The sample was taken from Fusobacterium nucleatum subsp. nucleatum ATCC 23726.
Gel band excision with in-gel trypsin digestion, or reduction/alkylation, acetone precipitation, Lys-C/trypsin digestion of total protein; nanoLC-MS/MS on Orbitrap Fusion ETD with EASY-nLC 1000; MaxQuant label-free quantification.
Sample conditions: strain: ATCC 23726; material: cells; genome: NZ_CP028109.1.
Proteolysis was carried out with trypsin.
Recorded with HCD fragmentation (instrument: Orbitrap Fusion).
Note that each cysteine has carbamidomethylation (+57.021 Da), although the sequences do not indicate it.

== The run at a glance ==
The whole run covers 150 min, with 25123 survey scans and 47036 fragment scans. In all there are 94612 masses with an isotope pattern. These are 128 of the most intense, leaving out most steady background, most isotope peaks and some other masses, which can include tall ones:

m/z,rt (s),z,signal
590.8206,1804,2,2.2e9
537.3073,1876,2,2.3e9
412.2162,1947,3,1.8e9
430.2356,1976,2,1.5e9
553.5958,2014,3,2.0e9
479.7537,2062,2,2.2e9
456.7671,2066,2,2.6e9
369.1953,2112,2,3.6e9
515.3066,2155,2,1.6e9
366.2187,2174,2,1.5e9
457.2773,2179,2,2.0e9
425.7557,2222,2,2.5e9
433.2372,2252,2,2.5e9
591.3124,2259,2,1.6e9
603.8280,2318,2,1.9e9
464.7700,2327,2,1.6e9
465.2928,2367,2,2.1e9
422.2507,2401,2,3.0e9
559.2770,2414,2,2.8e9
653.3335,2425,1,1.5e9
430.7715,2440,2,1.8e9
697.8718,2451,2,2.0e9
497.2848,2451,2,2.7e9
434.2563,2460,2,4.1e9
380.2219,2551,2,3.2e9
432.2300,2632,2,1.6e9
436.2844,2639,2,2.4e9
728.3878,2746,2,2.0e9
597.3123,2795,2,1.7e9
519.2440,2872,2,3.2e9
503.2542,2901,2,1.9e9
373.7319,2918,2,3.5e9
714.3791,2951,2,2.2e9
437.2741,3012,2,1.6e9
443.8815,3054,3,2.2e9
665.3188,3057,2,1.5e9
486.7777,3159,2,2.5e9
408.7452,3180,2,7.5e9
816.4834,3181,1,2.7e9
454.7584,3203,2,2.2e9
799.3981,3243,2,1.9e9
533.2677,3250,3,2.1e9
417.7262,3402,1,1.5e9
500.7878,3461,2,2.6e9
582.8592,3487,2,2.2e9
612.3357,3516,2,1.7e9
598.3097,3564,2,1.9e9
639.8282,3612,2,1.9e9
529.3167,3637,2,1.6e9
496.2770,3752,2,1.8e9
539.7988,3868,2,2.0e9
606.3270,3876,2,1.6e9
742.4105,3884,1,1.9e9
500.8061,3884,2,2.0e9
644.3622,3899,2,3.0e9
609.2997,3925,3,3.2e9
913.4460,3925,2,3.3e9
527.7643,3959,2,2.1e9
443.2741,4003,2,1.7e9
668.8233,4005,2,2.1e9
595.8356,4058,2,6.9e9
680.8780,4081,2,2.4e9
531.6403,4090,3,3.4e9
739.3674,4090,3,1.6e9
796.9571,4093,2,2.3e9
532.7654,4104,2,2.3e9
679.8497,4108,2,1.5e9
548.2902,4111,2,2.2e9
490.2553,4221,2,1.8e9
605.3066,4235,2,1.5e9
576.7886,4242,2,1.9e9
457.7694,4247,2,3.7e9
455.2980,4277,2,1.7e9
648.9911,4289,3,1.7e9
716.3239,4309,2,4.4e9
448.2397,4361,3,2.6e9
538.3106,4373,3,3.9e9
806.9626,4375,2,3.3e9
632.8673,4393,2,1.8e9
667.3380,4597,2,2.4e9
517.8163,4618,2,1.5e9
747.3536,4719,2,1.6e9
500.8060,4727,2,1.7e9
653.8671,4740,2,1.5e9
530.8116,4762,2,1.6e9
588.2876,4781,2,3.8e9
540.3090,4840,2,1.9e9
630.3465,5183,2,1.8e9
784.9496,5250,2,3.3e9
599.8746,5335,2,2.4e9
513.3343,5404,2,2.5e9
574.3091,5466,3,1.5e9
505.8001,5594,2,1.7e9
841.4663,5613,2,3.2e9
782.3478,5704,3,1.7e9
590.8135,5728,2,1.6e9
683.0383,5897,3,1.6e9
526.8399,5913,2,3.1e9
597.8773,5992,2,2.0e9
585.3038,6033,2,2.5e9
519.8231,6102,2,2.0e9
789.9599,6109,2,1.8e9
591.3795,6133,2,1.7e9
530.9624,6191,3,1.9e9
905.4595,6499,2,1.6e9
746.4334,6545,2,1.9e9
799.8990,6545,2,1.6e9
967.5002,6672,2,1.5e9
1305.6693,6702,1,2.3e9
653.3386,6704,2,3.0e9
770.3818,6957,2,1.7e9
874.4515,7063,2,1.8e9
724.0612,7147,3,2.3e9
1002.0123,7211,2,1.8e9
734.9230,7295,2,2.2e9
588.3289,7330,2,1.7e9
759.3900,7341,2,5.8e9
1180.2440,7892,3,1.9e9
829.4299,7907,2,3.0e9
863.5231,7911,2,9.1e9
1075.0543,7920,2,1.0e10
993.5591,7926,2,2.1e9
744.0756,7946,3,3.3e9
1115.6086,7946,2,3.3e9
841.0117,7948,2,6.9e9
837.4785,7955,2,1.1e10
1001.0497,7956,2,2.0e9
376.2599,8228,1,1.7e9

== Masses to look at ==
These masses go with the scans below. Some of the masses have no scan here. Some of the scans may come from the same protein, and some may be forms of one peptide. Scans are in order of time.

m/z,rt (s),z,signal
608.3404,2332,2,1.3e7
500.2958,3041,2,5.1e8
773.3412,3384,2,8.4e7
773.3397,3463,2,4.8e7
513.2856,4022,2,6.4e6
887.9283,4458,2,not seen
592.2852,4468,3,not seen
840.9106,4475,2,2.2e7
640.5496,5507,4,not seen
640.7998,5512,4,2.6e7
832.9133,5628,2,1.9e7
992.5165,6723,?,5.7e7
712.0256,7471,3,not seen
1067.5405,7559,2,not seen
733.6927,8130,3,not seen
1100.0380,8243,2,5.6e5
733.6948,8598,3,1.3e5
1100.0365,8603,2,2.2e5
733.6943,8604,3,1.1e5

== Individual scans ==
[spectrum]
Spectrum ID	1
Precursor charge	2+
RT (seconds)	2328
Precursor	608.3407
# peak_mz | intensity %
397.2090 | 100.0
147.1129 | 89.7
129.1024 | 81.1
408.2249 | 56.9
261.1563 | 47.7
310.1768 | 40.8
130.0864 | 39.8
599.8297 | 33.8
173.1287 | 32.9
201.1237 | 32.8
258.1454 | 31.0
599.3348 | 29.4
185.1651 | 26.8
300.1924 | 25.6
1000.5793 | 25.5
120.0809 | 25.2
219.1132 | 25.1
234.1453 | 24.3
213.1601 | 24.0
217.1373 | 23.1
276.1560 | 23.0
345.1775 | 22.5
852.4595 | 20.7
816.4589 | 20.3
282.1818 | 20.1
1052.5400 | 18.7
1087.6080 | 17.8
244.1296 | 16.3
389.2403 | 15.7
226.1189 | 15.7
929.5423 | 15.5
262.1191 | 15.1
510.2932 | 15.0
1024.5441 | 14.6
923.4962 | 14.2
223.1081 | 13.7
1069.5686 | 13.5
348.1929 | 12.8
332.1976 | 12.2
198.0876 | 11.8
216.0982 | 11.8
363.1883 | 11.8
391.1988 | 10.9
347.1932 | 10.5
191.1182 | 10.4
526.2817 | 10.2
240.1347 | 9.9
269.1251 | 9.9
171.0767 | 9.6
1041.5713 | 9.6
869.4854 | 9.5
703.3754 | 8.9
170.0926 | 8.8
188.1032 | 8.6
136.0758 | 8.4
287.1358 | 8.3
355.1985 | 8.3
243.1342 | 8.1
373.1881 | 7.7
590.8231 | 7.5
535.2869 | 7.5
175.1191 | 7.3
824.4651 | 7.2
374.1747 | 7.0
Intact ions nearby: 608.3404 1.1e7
Peptide call: QSAILRAEAEK (confidence 99%)
Protein: SPFH/Band 7/PHB domain protein (HMPREF0397_1662, D5REM7)
Peaks accounted for:
129.1024,y1-H2O
130.0864,y1-NH3
147.1129,y1
188.1032,a2
198.0876,b2-H2O
216.0982,b2
258.1454,y2-H2O
269.1251,b3-H2O
276.1560,y2
287.1358,b3
347.1932,y3
526.2817,b10-H2O++
535.2869,b10++
599.3348,parent-H2O++
599.8297,parent-NH3++
703.3754,y6
816.4589,y7
852.4595,b8-NH3
869.4854,b8
923.4962,b9-NH3
929.5423,y8
1000.5793,y9
1041.5713,a10
1052.5400,b10-NH3
1069.5686,b10
1087.6080,y10

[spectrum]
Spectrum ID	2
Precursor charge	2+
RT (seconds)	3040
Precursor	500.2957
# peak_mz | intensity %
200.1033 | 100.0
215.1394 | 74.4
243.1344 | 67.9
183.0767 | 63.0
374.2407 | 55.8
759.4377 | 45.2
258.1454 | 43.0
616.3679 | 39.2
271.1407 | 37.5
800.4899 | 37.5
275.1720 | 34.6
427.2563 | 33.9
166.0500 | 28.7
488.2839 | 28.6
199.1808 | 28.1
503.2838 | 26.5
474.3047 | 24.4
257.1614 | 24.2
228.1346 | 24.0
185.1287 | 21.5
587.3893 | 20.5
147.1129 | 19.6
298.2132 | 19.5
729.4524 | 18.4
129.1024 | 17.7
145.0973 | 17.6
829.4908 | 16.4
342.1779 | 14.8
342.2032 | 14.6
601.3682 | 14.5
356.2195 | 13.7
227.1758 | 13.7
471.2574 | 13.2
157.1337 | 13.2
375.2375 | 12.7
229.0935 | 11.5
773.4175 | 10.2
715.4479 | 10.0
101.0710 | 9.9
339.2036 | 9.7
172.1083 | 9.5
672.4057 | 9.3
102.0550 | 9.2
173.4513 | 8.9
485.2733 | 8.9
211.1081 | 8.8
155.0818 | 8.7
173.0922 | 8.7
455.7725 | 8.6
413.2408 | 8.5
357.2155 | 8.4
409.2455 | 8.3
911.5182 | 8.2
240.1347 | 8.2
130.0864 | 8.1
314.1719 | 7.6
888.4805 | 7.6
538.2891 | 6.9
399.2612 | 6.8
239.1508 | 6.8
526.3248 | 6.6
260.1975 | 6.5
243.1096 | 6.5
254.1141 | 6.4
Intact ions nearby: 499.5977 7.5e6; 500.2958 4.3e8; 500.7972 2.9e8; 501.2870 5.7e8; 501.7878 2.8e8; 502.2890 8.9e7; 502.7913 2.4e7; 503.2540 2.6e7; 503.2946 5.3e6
Peptide call: AQAILEVQK (confidence 99%)
Protein: SPFH/Band 7/PHB domain protein (HMPREF0397_1662, D5REM7)
Peaks accounted for:
101.0710,immonium Q
102.0550,immonium E
129.1024,y1-H2O
130.0864,y1-NH3
147.1129,y1
157.1337,internal AI-CO
172.1083,a2
183.0767,b2-NH3
185.1287,internal AI
199.1808,internal IL-CO
200.1033,b2
215.1394,internal LE-CO
227.1758,internal IL
228.1346,internal VQ
243.1344,internal LE
254.1141,b3-NH3
257.1614,y2-H2O
258.1454,y2-NH3
271.1407,b3
275.1720,y2
298.2132,internal AIL
342.2032,internal LEV
356.2195,internal ILE
357.2155,y3-NH3
374.2407,y3
427.2563,internal AILE
455.7725,y8-H2O++
485.2733,y4-H2O
503.2838,y4
616.3679,y5
729.4524,y6
800.4899,y7
911.5182,y8-NH3
Probable co-eluting peptide: TANQLVLSR (2+), giving b2 173.0922, y3 375.2375, y4 474.3047, y5 587.3893, y6 715.4479, y7 829.4908

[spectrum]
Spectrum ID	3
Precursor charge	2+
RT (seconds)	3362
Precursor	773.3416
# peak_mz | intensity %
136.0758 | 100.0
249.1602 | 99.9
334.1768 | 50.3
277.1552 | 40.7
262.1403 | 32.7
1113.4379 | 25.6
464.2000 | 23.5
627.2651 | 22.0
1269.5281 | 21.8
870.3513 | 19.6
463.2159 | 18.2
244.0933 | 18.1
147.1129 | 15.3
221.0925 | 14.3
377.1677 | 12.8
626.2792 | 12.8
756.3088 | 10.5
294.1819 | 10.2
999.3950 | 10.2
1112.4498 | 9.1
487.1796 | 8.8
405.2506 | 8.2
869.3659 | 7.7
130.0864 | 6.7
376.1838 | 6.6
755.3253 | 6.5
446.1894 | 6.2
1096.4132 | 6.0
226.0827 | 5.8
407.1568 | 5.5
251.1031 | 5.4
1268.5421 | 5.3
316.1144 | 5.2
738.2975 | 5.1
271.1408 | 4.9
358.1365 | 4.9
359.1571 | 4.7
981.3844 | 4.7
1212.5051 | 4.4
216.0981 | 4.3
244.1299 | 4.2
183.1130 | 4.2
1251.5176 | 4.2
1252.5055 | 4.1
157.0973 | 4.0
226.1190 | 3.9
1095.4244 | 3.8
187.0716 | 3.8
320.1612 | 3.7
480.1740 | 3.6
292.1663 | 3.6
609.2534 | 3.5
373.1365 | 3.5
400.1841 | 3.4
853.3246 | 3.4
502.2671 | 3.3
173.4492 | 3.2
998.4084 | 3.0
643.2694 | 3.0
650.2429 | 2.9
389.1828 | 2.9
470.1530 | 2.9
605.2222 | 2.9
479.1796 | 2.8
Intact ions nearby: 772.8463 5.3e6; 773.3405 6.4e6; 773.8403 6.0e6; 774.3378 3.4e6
Peptide call: LYGVNENEYSN[Deamidated]DK (confidence 85%) or LYGVNEN[Deamidated]EYSNDK (confidence 10%)
Protein: Fructose-bisphosphate aldolase class 1 (fda, Q8RGH3)
Peaks accounted for, taking the likeliest candidate:
130.0864,y1-NH3
136.0758,immonium Y
147.1129,y1
157.0973,internal GV
216.0981,internal NE-CO
221.0925,internal YG
226.0827,internal NE-H2O
244.0933,internal NE
244.1299,y2-H2O
249.1602,a2
251.1031,internal YS
262.1403,y2
271.1408,internal GVN
277.1552,b2
320.1612,internal YGV
334.1768,b3
358.1365,internal NEN
359.1571,y3-H2O
373.1365,internal ENE
377.1677,y3
400.1841,internal GVNE
407.1568,internal NEY
446.1894,y4-H2O
464.2000,y4
487.1796,internal NENE
609.2534,y5-H2O
627.2651,y5
738.2975,y6-H2O
756.3088,y6
853.3246,y7-NH3
870.3513,y7
981.3844,y8-H2O
999.3950,y8
1095.4244,y9-H2O
1096.4132,y9-NH3
1113.4379,y9
1212.5051,y10
1251.5176,y11-H2O
1252.5055,y11-NH3
1269.5281,y11

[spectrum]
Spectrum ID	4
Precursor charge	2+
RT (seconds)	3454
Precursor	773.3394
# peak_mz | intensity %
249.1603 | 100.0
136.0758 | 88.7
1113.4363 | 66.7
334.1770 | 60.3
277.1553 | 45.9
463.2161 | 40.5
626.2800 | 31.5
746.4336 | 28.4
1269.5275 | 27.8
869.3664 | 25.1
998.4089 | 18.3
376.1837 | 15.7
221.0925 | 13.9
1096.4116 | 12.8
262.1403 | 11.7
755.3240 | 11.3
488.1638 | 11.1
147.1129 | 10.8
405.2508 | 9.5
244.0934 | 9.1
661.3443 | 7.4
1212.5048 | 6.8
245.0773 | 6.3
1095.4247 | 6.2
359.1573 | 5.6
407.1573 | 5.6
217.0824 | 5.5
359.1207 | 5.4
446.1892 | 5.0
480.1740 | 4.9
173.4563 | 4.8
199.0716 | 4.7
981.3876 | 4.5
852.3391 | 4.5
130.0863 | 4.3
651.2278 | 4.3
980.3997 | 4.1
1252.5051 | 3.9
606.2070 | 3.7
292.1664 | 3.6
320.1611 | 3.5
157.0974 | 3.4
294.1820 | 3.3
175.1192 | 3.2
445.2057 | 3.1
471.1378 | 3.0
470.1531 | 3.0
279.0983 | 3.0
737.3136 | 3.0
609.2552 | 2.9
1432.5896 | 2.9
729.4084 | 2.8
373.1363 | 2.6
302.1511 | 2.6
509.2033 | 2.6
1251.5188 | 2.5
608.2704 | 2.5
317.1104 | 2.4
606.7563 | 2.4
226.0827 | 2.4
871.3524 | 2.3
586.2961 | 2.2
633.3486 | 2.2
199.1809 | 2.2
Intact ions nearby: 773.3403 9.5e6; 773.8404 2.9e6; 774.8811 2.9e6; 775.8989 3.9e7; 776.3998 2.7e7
The same precursor as scan 3, but 2 min later. A modification may sit on another residue here, which would move the fragments between the two sites. The peaks in common include that scan's b2, b3, y1, y2, y9, y10 and y11.
Peptide call: LYGVN[Deamidated]ENEYSNDK (confidence 99%)
Protein: Fructose-bisphosphate aldolase class 1 (fda, Q8RGH3)
Peaks accounted for:
130.0863,y1-NH3
136.0758,immonium Y
147.1129,y1
157.0974,internal GV
217.0824,internal N[Deamidated]E-CO
221.0925,internal YG
226.0827,internal EN-H2O
244.0934,internal EN
245.0773,internal N[Deamidated]E
249.1603,a2
262.1403,y2
277.1553,b2
317.1104,internal SND
320.1611,internal YGV
334.1770,b3
359.1207,internal N[Deamidated]EN
359.1573,y3-NH3
373.1363,internal ENE
376.1837,y3
407.1573,internal NEY
445.2057,y4-H2O
446.1892,y4-NH3
463.2161,y4
480.1740,internal YSND
488.1638,internal N[Deamidated]ENE
606.7563,y10++
608.2704,y5-H2O
609.2552,y5-NH3
626.2800,y5
737.3136,y6-H2O
755.3240,y6
852.3391,y7-NH3
869.3664,y7
980.3997,y8-H2O
981.3876,y8-NH3
998.4089,y8
1095.4247,y9-H2O
1096.4116,y9-NH3
1113.4363,y9
1212.5048,y10
1251.5188,y11-H2O
1252.5051,y11-NH3
1269.5275,y11
1432.5896,y12

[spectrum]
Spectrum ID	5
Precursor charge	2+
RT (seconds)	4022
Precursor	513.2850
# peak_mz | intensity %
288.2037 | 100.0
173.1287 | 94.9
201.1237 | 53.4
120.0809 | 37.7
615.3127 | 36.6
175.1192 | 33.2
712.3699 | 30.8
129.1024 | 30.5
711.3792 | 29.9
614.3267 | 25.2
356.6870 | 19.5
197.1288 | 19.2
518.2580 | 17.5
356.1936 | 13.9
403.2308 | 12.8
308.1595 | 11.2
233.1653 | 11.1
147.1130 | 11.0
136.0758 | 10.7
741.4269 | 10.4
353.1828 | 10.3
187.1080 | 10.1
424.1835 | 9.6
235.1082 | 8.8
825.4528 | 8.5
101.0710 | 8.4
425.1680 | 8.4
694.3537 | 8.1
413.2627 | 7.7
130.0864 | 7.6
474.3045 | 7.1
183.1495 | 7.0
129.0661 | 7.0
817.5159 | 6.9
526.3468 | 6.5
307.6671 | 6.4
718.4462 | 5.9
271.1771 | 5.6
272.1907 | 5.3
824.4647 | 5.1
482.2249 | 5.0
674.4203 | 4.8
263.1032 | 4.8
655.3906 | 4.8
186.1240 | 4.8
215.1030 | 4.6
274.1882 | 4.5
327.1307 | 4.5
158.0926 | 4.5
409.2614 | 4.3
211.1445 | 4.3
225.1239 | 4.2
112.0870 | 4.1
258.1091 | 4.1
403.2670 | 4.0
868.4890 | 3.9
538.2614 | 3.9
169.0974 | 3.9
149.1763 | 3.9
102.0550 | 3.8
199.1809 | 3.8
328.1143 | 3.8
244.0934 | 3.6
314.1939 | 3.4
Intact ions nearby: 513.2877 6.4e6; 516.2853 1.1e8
Peptide call: SILPPN[Deamidated]DIR (confidence 99%)
Protein: SPFH/Band 7/PHB domain protein (HMPREF0397_1662, D5REM7)
Peaks accounted for:
112.0870,immonium R-NH3
158.0926,y1-NH3
173.1287,a2
175.1192,y1
183.1495,internal LP-CO
201.1237,b2
211.1445,internal LP
271.1771,y2-NH3
288.2037,y2
308.1595,y5++
328.1143,internal PN[Deamidated]D
356.6870,y6++
403.2308,y3
425.1680,internal PPN[Deamidated]D
518.2580,y4
615.3127,y5
694.3537,y6-H2O
712.3699,y6
825.4528,y7

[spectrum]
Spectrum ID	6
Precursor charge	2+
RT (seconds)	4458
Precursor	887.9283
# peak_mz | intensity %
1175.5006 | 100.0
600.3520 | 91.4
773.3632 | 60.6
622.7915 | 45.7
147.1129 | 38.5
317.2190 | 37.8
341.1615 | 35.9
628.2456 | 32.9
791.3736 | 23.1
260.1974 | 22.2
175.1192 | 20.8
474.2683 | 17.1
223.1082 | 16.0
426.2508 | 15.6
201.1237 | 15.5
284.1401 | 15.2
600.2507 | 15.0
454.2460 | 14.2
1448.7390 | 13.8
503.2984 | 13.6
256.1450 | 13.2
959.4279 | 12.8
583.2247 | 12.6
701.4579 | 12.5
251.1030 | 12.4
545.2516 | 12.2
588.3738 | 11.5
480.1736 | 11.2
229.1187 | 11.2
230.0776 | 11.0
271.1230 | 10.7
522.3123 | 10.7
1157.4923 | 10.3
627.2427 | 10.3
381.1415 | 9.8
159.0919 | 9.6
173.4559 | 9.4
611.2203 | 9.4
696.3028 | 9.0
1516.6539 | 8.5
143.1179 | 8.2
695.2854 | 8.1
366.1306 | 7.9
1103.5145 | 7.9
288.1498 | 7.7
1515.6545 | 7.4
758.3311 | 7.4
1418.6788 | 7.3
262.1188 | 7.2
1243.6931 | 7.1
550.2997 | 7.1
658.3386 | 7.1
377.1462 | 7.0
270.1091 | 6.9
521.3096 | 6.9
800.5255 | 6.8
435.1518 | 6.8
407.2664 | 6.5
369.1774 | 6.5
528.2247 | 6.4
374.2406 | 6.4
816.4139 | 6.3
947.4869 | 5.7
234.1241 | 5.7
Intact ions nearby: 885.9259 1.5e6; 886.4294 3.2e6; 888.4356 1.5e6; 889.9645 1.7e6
Peptide call: MRQELDDATDPWGIK (confidence 99%)
Protein: SPFH/Band 7/PHB domain protein (HMPREF0397_1662, D5REM7)
Peaks accounted for:
147.1129,y1
159.0919,immonium W
201.1237,internal LD-CO
229.1187,internal LD
256.1450,internal PW-CO
260.1974,y2
271.1230,b2-NH3
284.1401,internal PW
288.1498,b2
317.2190,y3
341.1615,internal PWG
454.2460,internal PWGI
503.2984,y4
528.2247,b4-NH3
545.2516,b4
600.3520,y5
658.3386,b5
758.3311,b13++
773.3632,b6
959.4279,b8
1157.4923,b10-H2O
1175.5006,b10
1515.6545,b13
1516.6539,b13 isotope

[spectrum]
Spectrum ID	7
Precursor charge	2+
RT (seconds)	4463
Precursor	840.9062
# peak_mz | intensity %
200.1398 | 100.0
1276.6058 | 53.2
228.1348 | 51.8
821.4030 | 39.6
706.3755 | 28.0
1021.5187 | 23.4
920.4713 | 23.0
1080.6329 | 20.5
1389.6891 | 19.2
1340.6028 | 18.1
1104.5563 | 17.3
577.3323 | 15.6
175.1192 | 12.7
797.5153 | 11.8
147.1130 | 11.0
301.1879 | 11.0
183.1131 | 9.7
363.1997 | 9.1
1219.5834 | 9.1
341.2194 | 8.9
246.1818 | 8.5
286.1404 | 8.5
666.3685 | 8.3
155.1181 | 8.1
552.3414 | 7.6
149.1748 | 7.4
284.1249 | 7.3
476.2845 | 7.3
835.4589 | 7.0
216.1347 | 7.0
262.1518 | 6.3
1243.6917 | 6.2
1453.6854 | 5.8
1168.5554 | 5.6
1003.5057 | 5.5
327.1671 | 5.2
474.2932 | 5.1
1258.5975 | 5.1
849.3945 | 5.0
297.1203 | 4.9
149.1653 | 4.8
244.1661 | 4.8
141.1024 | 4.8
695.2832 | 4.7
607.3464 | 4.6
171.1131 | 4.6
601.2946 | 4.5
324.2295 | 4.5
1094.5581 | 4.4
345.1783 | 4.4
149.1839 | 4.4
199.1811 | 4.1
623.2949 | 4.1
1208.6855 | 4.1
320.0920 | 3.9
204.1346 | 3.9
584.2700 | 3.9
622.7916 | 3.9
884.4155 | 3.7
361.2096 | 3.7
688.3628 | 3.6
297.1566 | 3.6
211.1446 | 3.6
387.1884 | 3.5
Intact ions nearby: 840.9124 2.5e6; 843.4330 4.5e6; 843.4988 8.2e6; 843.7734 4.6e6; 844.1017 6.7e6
Peptide call: NIIGDM[Oxidation]TVDETLTSR (confidence 99%)
Protein: SPFH/Band 7/PHB domain protein (HMPREF0397_1662, D5REM7)
Peaks accounted for:
171.1131,internal IG
175.1192,y1
200.1398,a2
228.1348,b2
262.1518,y2
286.1404,internal IGD
320.0920,internal GDM[Oxidation]
341.2194,b3
363.1997,y3
476.2845,y4
577.3323,y5
688.3628,y6-H2O
706.3755,y6
821.4030,y7
920.4713,y8
1003.5057,y9-H2O
1021.5187,y9
1104.5563,y10-CH4SO
1168.5554,y10
1219.5834,y11-CH4SO
1276.6058,y12-CH4SO
1340.6028,y12
1389.6891,y13-CH4SO
1453.6854,y13

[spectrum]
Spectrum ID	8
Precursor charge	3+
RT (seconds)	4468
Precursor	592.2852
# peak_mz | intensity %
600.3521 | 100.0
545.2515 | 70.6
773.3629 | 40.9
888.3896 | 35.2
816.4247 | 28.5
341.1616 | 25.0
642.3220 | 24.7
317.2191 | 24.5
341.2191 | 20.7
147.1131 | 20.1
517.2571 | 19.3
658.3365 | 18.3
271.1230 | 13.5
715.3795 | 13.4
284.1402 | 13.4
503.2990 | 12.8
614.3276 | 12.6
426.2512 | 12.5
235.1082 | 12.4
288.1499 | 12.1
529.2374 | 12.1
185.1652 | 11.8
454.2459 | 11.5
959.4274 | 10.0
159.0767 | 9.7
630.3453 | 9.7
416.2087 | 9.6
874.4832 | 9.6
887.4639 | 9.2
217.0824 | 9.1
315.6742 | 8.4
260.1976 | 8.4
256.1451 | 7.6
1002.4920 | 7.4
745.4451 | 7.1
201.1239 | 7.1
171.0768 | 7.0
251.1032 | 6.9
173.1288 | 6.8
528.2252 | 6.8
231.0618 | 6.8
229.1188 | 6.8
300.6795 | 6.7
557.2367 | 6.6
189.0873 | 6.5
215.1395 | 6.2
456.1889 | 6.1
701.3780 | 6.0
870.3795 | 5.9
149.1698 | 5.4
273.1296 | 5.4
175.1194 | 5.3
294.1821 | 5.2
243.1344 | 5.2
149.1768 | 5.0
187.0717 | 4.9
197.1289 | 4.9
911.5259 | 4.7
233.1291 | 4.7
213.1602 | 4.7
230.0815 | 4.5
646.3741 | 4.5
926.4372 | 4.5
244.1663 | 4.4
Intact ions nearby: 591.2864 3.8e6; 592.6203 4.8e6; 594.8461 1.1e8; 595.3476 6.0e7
The same neutral mass as scan 6, at another charge and at about the same time. Recurring here: that scan's b5, b6, b8, y1, y2, y3, y4 and y5.
Peptide call: MRQELDDATDPWGIK (confidence 99%)
Protein: SPFH/Band 7/PHB domain protein (HMPREF0397_1662, D5REM7)
Peaks accounted for:
147.1131,y1
159.0767,internal DA-CO
187.0717,internal DA
189.0873,internal TD-CO
201.1239,internal LD-CO
215.1395,internal EL-CO
217.0824,internal TD
229.1188,internal LD
231.0618,internal DD
243.1344,internal EL
256.1451,internal PW-CO
260.1976,y2
271.1230,b2-NH3
273.1296,b4++
284.1402,internal PW
288.1499,b2
300.6795,y5++
317.2191,y3
341.1616,internal PWG
416.2087,b3
454.2459,internal PWGI
456.1889,internal DPWG
503.2990,y4
517.2571,a4
528.2252,b4-NH3
545.2515,b4
600.3521,y5
630.3453,a5
658.3365,b5
715.3795,y6
773.3629,b6
816.4247,y7
870.3795,b7-H2O
887.4639,y8
888.3896,b7
959.4274,b8
1002.4920,y9

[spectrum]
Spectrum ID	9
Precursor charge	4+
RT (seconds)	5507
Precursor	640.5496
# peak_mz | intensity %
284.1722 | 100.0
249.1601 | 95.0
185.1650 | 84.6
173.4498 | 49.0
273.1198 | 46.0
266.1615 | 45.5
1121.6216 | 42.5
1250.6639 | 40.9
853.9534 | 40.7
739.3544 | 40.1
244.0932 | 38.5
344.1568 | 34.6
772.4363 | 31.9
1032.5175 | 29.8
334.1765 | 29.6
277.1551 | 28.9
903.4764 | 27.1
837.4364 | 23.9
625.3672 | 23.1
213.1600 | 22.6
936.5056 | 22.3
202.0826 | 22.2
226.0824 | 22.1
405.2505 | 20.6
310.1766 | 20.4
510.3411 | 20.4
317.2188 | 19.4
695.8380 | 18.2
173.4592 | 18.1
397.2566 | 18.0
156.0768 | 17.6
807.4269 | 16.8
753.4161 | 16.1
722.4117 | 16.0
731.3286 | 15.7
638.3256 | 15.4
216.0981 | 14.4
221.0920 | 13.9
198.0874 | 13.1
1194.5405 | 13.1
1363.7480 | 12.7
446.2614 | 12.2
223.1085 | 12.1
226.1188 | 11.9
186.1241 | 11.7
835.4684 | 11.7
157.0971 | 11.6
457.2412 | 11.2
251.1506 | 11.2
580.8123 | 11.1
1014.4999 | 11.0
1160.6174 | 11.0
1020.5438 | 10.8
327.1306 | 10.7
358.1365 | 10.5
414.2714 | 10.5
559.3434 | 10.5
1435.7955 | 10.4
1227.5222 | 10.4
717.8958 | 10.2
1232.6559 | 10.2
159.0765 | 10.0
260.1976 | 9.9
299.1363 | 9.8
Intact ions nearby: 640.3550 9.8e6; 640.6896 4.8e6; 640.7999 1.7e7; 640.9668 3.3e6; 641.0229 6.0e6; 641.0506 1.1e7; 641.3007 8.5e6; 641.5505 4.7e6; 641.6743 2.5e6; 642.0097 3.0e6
Against scan 3, this peptide measures about 1013.50 Da heavier. Shared peaks include scan 3's b2 and b3. Moved by the same mass: that scan's y1 to 1160.6174 (y9 here).
Peptide call: LYGVNENEYSN[Deamidated]DKEMFDLIHK (confidence 98%)
Protein: Fructose-bisphosphate aldolase class 1 (fda, Q8RGH3)
Peaks accounted for:
249.1601,a2
266.1615,y2-H2O
277.1551,b2
284.1722,y2
334.1765,b3
358.1365,internal NEN
397.2566,y3
510.3411,y4
580.8123,y9++
625.3672,y5
638.3256,y10++
695.8380,y11++
739.3544,y12++
772.4363,y6
903.4764,y7
1014.4999,y8-H2O
1032.5175,y8
1160.6174,y9

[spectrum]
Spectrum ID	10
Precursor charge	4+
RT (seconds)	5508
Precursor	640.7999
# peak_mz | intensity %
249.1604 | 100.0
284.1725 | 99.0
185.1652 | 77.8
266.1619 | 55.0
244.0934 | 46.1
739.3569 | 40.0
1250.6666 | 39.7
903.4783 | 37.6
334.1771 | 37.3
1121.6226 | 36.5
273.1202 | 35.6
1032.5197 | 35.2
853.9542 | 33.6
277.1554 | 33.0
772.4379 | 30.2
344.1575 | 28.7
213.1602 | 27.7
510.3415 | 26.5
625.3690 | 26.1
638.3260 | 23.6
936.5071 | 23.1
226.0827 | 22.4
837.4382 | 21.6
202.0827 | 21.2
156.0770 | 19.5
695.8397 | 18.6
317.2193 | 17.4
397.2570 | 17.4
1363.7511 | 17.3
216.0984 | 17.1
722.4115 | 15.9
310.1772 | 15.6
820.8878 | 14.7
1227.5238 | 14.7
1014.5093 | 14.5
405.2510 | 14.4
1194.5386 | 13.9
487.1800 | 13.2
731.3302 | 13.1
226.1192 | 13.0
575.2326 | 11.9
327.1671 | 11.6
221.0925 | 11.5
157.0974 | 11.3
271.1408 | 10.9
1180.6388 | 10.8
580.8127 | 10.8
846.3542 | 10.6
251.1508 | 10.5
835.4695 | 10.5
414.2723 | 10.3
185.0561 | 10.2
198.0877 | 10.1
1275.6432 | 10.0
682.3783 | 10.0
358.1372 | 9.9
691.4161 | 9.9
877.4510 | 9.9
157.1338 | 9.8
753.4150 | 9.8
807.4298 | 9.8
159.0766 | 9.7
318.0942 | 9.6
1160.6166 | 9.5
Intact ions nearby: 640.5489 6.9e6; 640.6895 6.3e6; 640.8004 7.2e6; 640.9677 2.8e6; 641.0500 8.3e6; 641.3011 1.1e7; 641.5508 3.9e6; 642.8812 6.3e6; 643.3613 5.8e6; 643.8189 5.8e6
Peptide call: LYGVNENEYSN[Deamidated]DKEMFDLIHK via the M+1 peak (confidence 90%)
Protein: Fructose-bisphosphate aldolase class 1 (fda, Q8RGH3)
Peaks accounted for:
157.0974,internal GV
216.0984,internal NE-CO
221.0925,internal YG
226.0827,internal NE-H2O
244.0934,internal NE
249.1604,a2
251.1508,internal IH
266.1619,y2-H2O
271.1408,internal GVN
277.1554,b2
284.1725,y2
318.0942,internal SN[Deamidated]D
334.1771,b3
358.1372,internal NEN
397.2570,y3
487.1800,internal NENE
510.3415,y4
580.8127,y9++
625.3690,y5
638.3260,y10++
695.8397,y11++
739.3569,y12++
772.4379,y6
820.8878,y13++
903.4783,y7
1014.5093,y8-H2O
1032.5197,y8
1160.6166,y9
1275.6432,y10

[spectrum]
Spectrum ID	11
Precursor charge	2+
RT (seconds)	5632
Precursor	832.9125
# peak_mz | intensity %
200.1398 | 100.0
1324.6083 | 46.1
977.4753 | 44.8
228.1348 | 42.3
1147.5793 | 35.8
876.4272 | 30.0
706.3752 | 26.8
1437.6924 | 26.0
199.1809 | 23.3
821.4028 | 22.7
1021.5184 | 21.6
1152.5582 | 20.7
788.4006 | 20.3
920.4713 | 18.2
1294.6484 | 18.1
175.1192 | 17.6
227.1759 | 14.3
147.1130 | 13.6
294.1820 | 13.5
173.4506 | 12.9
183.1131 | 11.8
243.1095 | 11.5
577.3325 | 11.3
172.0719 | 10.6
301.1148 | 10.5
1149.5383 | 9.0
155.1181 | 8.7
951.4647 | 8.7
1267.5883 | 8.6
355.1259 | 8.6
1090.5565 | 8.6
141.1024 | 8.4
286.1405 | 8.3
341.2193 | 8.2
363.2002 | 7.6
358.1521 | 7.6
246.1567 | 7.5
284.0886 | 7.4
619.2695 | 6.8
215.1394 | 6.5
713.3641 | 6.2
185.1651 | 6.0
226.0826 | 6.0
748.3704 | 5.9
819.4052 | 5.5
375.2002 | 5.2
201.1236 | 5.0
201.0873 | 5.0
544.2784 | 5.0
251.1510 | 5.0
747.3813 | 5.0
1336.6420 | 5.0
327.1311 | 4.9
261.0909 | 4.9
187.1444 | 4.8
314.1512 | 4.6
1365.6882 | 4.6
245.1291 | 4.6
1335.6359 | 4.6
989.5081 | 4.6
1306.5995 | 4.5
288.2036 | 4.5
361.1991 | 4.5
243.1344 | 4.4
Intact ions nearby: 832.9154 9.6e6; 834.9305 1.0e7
Compared with scan 7, the neutral mass is about 15.99 Da lighter. The peaks in common include that scan's b3, y1, y3, y5, y6, y7, y8 and y9. Moved by the same mass: scan 7's y10 to 1152.5582, y12 to 1324.6083, y13 to 1437.6924.
Peptide call: NIIGDMTVDETLTSR (confidence 99%)
Protein: SPFH/Band 7/PHB domain protein (HMPREF0397_1662, D5REM7)
Peaks accounted for:
175.1192,y1
183.1131,internal TV-H2O
187.1444,internal TL-CO
199.1809,internal II-CO
200.1398,a2
201.1236,internal TV
215.1394,internal TL
227.1759,internal II
228.1348,b2
286.1405,internal IGD
341.2193,b3
363.2002,y3
577.3325,y5
706.3752,y6
821.4028,y7
920.4713,y8
1021.5184,y9
1152.5582,y10
1267.5883,y11
1306.5995,y12-H2O
1324.6083,y12
1437.6924,y13

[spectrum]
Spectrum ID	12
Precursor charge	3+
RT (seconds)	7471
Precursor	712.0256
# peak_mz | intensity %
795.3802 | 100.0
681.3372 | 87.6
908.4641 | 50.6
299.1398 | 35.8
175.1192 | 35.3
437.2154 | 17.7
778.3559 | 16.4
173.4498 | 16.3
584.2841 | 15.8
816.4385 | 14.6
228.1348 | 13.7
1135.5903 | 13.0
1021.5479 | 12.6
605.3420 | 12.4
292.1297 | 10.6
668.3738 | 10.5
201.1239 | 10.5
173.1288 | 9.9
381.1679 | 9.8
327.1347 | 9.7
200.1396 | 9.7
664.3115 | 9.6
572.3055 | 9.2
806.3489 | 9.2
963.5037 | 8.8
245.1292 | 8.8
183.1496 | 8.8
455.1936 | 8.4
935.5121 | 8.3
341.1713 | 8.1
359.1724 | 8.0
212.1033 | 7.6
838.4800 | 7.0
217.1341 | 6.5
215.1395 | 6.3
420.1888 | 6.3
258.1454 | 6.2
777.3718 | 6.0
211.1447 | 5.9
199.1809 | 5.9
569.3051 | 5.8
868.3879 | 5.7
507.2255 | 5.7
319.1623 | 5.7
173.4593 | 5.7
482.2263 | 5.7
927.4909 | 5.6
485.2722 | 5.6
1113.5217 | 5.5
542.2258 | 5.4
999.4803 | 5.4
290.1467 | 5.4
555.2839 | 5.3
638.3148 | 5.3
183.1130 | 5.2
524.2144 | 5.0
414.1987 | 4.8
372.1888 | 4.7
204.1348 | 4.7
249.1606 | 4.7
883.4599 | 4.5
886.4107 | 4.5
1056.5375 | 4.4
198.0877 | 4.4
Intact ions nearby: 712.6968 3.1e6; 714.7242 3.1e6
Peptide call: YYQSLSSGLNLINPFFDR (confidence 99%)
Protein: SPFH/Band 7/PHB domain protein (HMPREF0397_1662, D5REM7)
Peaks accounted for:
173.1288,internal SL-CO
175.1192,y1
183.1130,internal SL-H2O
200.1396,internal LN-CO
201.1239,internal SL
212.1033,internal NP
217.1341,internal PF-CO
228.1348,internal LN
245.1292,internal PF
258.1454,internal SGL
290.1467,y2
292.1297,internal YQ
299.1398,a2
327.1347,b2
341.1713,y5++
359.1724,internal NPF
372.1888,internal SGLN
420.1888,y3-NH3
437.2154,y3
455.1936,b3
507.2255,internal PFFD
524.2144,b4-H2O
542.2258,b4
584.2841,y4
664.3115,y5-NH3
681.3372,y5
777.3718,y6-H2O
778.3559,y6-NH3
795.3802,y6
868.3879,b8-H2O
908.4641,y7
999.4803,b9
1021.5479,y8
1113.5217,b10
1135.5903,y9

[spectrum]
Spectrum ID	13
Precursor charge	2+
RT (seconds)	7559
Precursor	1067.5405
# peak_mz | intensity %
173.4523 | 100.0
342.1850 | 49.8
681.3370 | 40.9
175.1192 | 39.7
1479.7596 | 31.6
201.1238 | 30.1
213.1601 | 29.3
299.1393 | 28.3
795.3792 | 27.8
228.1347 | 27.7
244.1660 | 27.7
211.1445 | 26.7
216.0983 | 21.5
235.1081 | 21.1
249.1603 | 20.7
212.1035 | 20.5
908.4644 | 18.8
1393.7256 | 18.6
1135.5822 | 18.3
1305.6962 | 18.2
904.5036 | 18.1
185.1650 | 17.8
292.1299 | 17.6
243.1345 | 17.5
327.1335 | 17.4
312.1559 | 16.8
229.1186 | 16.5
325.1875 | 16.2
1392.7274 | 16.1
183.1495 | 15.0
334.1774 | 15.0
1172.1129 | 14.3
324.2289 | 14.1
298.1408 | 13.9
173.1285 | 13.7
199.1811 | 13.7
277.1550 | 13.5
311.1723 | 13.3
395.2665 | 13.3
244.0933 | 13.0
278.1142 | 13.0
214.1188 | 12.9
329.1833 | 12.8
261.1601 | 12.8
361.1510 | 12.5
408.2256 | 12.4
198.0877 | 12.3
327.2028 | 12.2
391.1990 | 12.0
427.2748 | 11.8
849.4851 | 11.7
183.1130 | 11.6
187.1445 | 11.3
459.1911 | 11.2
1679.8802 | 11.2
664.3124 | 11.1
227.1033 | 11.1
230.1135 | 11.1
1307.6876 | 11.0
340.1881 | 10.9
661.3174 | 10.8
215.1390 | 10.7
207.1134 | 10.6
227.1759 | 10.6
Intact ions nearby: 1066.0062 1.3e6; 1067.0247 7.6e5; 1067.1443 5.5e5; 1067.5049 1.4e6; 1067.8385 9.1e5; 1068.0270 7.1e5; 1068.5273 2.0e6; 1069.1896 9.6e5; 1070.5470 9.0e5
Same neutral mass as scan 12, in a different charge state. Recurring here: that scan's b2, y1, y5, y6, y7 and y9.
Peptide call: YYQSLSSGLNLINPFFDR (confidence 90%)
Protein: SPFH/Band 7/PHB domain protein (HMPREF0397_1662, D5REM7)
Peaks accounted for:
175.1192,y1
299.1393,a2
311.1723,internal QSL-H2O
325.1875,internal INP
327.1335,b2
329.1833,internal QSL
664.3124,y5-NH3
681.3370,y5
795.3792,y6
908.4644,y7
1135.5822,y9
1305.6962,y11
1392.7274,y12
1393.7256,y12 isotope
1479.7596,y13
1679.8802,y15

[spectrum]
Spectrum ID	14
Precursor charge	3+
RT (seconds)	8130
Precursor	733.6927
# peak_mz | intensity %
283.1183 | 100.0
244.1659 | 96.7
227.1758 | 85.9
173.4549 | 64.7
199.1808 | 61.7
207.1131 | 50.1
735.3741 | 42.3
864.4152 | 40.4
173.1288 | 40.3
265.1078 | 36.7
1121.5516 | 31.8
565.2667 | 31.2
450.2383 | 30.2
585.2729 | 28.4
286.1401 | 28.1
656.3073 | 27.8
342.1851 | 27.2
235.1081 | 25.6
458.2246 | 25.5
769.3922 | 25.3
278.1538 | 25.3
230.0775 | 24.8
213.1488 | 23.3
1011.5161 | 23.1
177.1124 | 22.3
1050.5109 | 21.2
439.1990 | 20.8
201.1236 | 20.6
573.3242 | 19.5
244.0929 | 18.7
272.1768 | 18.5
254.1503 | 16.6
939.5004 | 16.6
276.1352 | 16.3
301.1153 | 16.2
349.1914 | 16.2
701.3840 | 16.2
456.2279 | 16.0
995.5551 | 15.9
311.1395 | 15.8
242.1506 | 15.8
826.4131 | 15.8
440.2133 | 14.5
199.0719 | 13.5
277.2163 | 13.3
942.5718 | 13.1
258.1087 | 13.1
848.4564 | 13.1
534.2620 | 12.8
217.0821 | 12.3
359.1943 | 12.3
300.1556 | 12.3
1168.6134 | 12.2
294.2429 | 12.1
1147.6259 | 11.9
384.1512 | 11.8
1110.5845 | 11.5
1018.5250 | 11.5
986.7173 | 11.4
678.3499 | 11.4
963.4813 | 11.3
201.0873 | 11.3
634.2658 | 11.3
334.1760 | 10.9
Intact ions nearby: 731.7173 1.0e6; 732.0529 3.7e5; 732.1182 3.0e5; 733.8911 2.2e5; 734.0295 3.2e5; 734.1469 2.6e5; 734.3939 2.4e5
Peptide call: DNATMQIDTVVYFQITDPK (confidence 99%)
Protein: SPFH/Band 7/PHB domain protein (HMPREF0397_1662, D5REM7)
Peaks accounted for:
230.0775,b2
244.1659,y2
301.1153,b3
359.1943,y3
384.1512,b4-H2O
573.3242,y5
701.3840,y6
848.4564,y7
1011.5161,y8
1110.5845,y9

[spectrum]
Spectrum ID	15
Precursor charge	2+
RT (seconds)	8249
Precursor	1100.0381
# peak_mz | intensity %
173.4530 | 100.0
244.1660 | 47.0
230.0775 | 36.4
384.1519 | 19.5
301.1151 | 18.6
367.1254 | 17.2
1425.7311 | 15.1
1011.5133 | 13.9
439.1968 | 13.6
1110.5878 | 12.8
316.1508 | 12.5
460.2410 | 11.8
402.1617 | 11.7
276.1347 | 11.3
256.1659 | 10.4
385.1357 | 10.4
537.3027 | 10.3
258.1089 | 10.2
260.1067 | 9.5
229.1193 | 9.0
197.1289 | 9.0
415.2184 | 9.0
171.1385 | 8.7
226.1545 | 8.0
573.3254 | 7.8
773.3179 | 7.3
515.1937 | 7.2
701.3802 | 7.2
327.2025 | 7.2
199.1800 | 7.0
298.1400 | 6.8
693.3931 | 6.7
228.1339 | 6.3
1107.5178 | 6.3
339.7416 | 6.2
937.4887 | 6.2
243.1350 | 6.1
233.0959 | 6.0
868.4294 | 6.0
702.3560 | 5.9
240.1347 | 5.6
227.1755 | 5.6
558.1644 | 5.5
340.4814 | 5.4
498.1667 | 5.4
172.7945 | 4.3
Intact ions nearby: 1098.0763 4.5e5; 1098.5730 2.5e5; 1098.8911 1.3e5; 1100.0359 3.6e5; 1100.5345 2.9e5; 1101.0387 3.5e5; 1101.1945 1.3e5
Same neutral mass as scan 14, in a different charge state, but 2 min later. The peaks in common include scan 14's b2, b3, y2, y5, y6, y8 and y9.
Peptide call: DNATMQIDTVVYFQITDPK (confidence 99%)
Protein: SPFH/Band 7/PHB domain protein (HMPREF0397_1662, D5REM7)
Peaks accounted for:
226.1545,y2-H2O
230.0775,b2
244.1660,y2
298.1400,internal DTV-H2O
301.1151,b3
316.1508,internal DTV
384.1519,b4-H2O
385.1357,b4-NH3
402.1617,b4
415.2184,internal DTVV
439.1968,internal YFQ
460.2410,y4
515.1937,b5-H2O
573.3254,y5
701.3802,y6
1011.5133,y8
1110.5878,y9
1425.7311,y12

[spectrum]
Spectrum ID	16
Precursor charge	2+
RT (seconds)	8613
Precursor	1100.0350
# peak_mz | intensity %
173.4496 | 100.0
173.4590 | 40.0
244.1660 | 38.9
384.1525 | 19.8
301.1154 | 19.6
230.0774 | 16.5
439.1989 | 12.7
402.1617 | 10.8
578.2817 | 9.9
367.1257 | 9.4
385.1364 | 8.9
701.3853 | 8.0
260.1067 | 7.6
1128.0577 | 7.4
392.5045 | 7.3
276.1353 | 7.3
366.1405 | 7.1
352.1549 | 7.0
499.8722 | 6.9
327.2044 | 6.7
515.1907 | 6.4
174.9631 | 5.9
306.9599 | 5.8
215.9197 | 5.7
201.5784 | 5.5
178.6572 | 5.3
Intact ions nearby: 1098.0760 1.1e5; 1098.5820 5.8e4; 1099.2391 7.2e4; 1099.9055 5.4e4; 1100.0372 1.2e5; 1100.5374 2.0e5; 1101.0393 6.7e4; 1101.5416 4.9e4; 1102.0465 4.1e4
The same neutral mass as scan 14, in a different charge state, but 8 min later. Shared peaks include that scan's b2, b3, y2 and y6.
Peptide call: DNATMQIDTVVYFQITDPK (confidence 90%)
Protein: SPFH/Band 7/PHB domain protein (HMPREF0397_1662, D5REM7)
Peaks accounted for:
230.0774,b2
244.1660,y2
301.1154,b3
384.1525,b4-H2O
385.1364,b4-NH3
402.1617,b4
439.1989,internal YFQ
515.1907,b5-H2O
701.3853,y6

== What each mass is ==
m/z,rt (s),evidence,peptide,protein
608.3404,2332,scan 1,QSAILRAEAEK,SPFH/Band 7/PHB domain protein (D5REM7)
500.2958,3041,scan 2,AQAILEVQK,SPFH/Band 7/PHB domain protein (D5REM7)
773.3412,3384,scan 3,LYGVNENEYSN[Deamidated]DK (site uncertain),fda
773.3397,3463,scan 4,LYGVN[Deamidated]ENEYSNDK,fda
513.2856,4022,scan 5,SILPPN[Deamidated]DIR,SPFH/Band 7/PHB domain protein (D5REM7)
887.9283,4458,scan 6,MRQELDDATDPWGIK,SPFH/Band 7/PHB domain protein (D5REM7)
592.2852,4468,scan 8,MRQELDDATDPWGIK,SPFH/Band 7/PHB domain protein (D5REM7)
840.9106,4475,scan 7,NIIGDM[Oxidation]TVDETLTSR,SPFH/Band 7/PHB domain protein (D5REM7)
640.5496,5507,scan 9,LYGVNENEYSN[Deamidated]DKEMFDLIHK,fda
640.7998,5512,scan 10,LYGVNENEYSN[Deamidated]DKEMFDLIHK via the M+1 peak,fda
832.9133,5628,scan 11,NIIGDMTVDETLTSR,SPFH/Band 7/PHB domain protein (D5REM7)
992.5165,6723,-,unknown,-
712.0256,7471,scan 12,YYQSLSSGLNLINPFFDR,SPFH/Band 7/PHB domain protein (D5REM7)
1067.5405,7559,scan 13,YYQSLSSGLNLINPFFDR,SPFH/Band 7/PHB domain protein (D5REM7)
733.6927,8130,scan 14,DNATMQIDTVVYFQITDPK,SPFH/Band 7/PHB domain protein (D5REM7)
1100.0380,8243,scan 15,DNATMQIDTVVYFQITDPK,SPFH/Band 7/PHB domain protein (D5REM7)
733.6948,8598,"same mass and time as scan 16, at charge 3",DNATMQIDTVVYFQITDPK,SPFH/Band 7/PHB domain protein (D5REM7)
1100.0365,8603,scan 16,DNATMQIDTVVYFQITDPK,SPFH/Band 7/PHB domain protein (D5REM7)
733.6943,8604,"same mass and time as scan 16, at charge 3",DNATMQIDTVVYFQITDPK,SPFH/Band 7/PHB domain protein (D5REM7)

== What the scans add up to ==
- Scans 1, 2, 5, 6, 7, 8, 11, 12, 13, 14, 15 and 16: 7 peptides of SPFH/Band 7/PHB domain protein (HMPREF0397_1662, D5REM7). These scans cover residues 39-56, 79-97, 120-134, 141-155, 163-171, 207-217 and 228-236 of its 294 residues.
- Scans 3, 4, 9 and 10: 2 peptides of Fructose-bisphosphate aldolase class 1 (fda, Q8RGH3). These scans cover residues 31-51 of its 295 residues.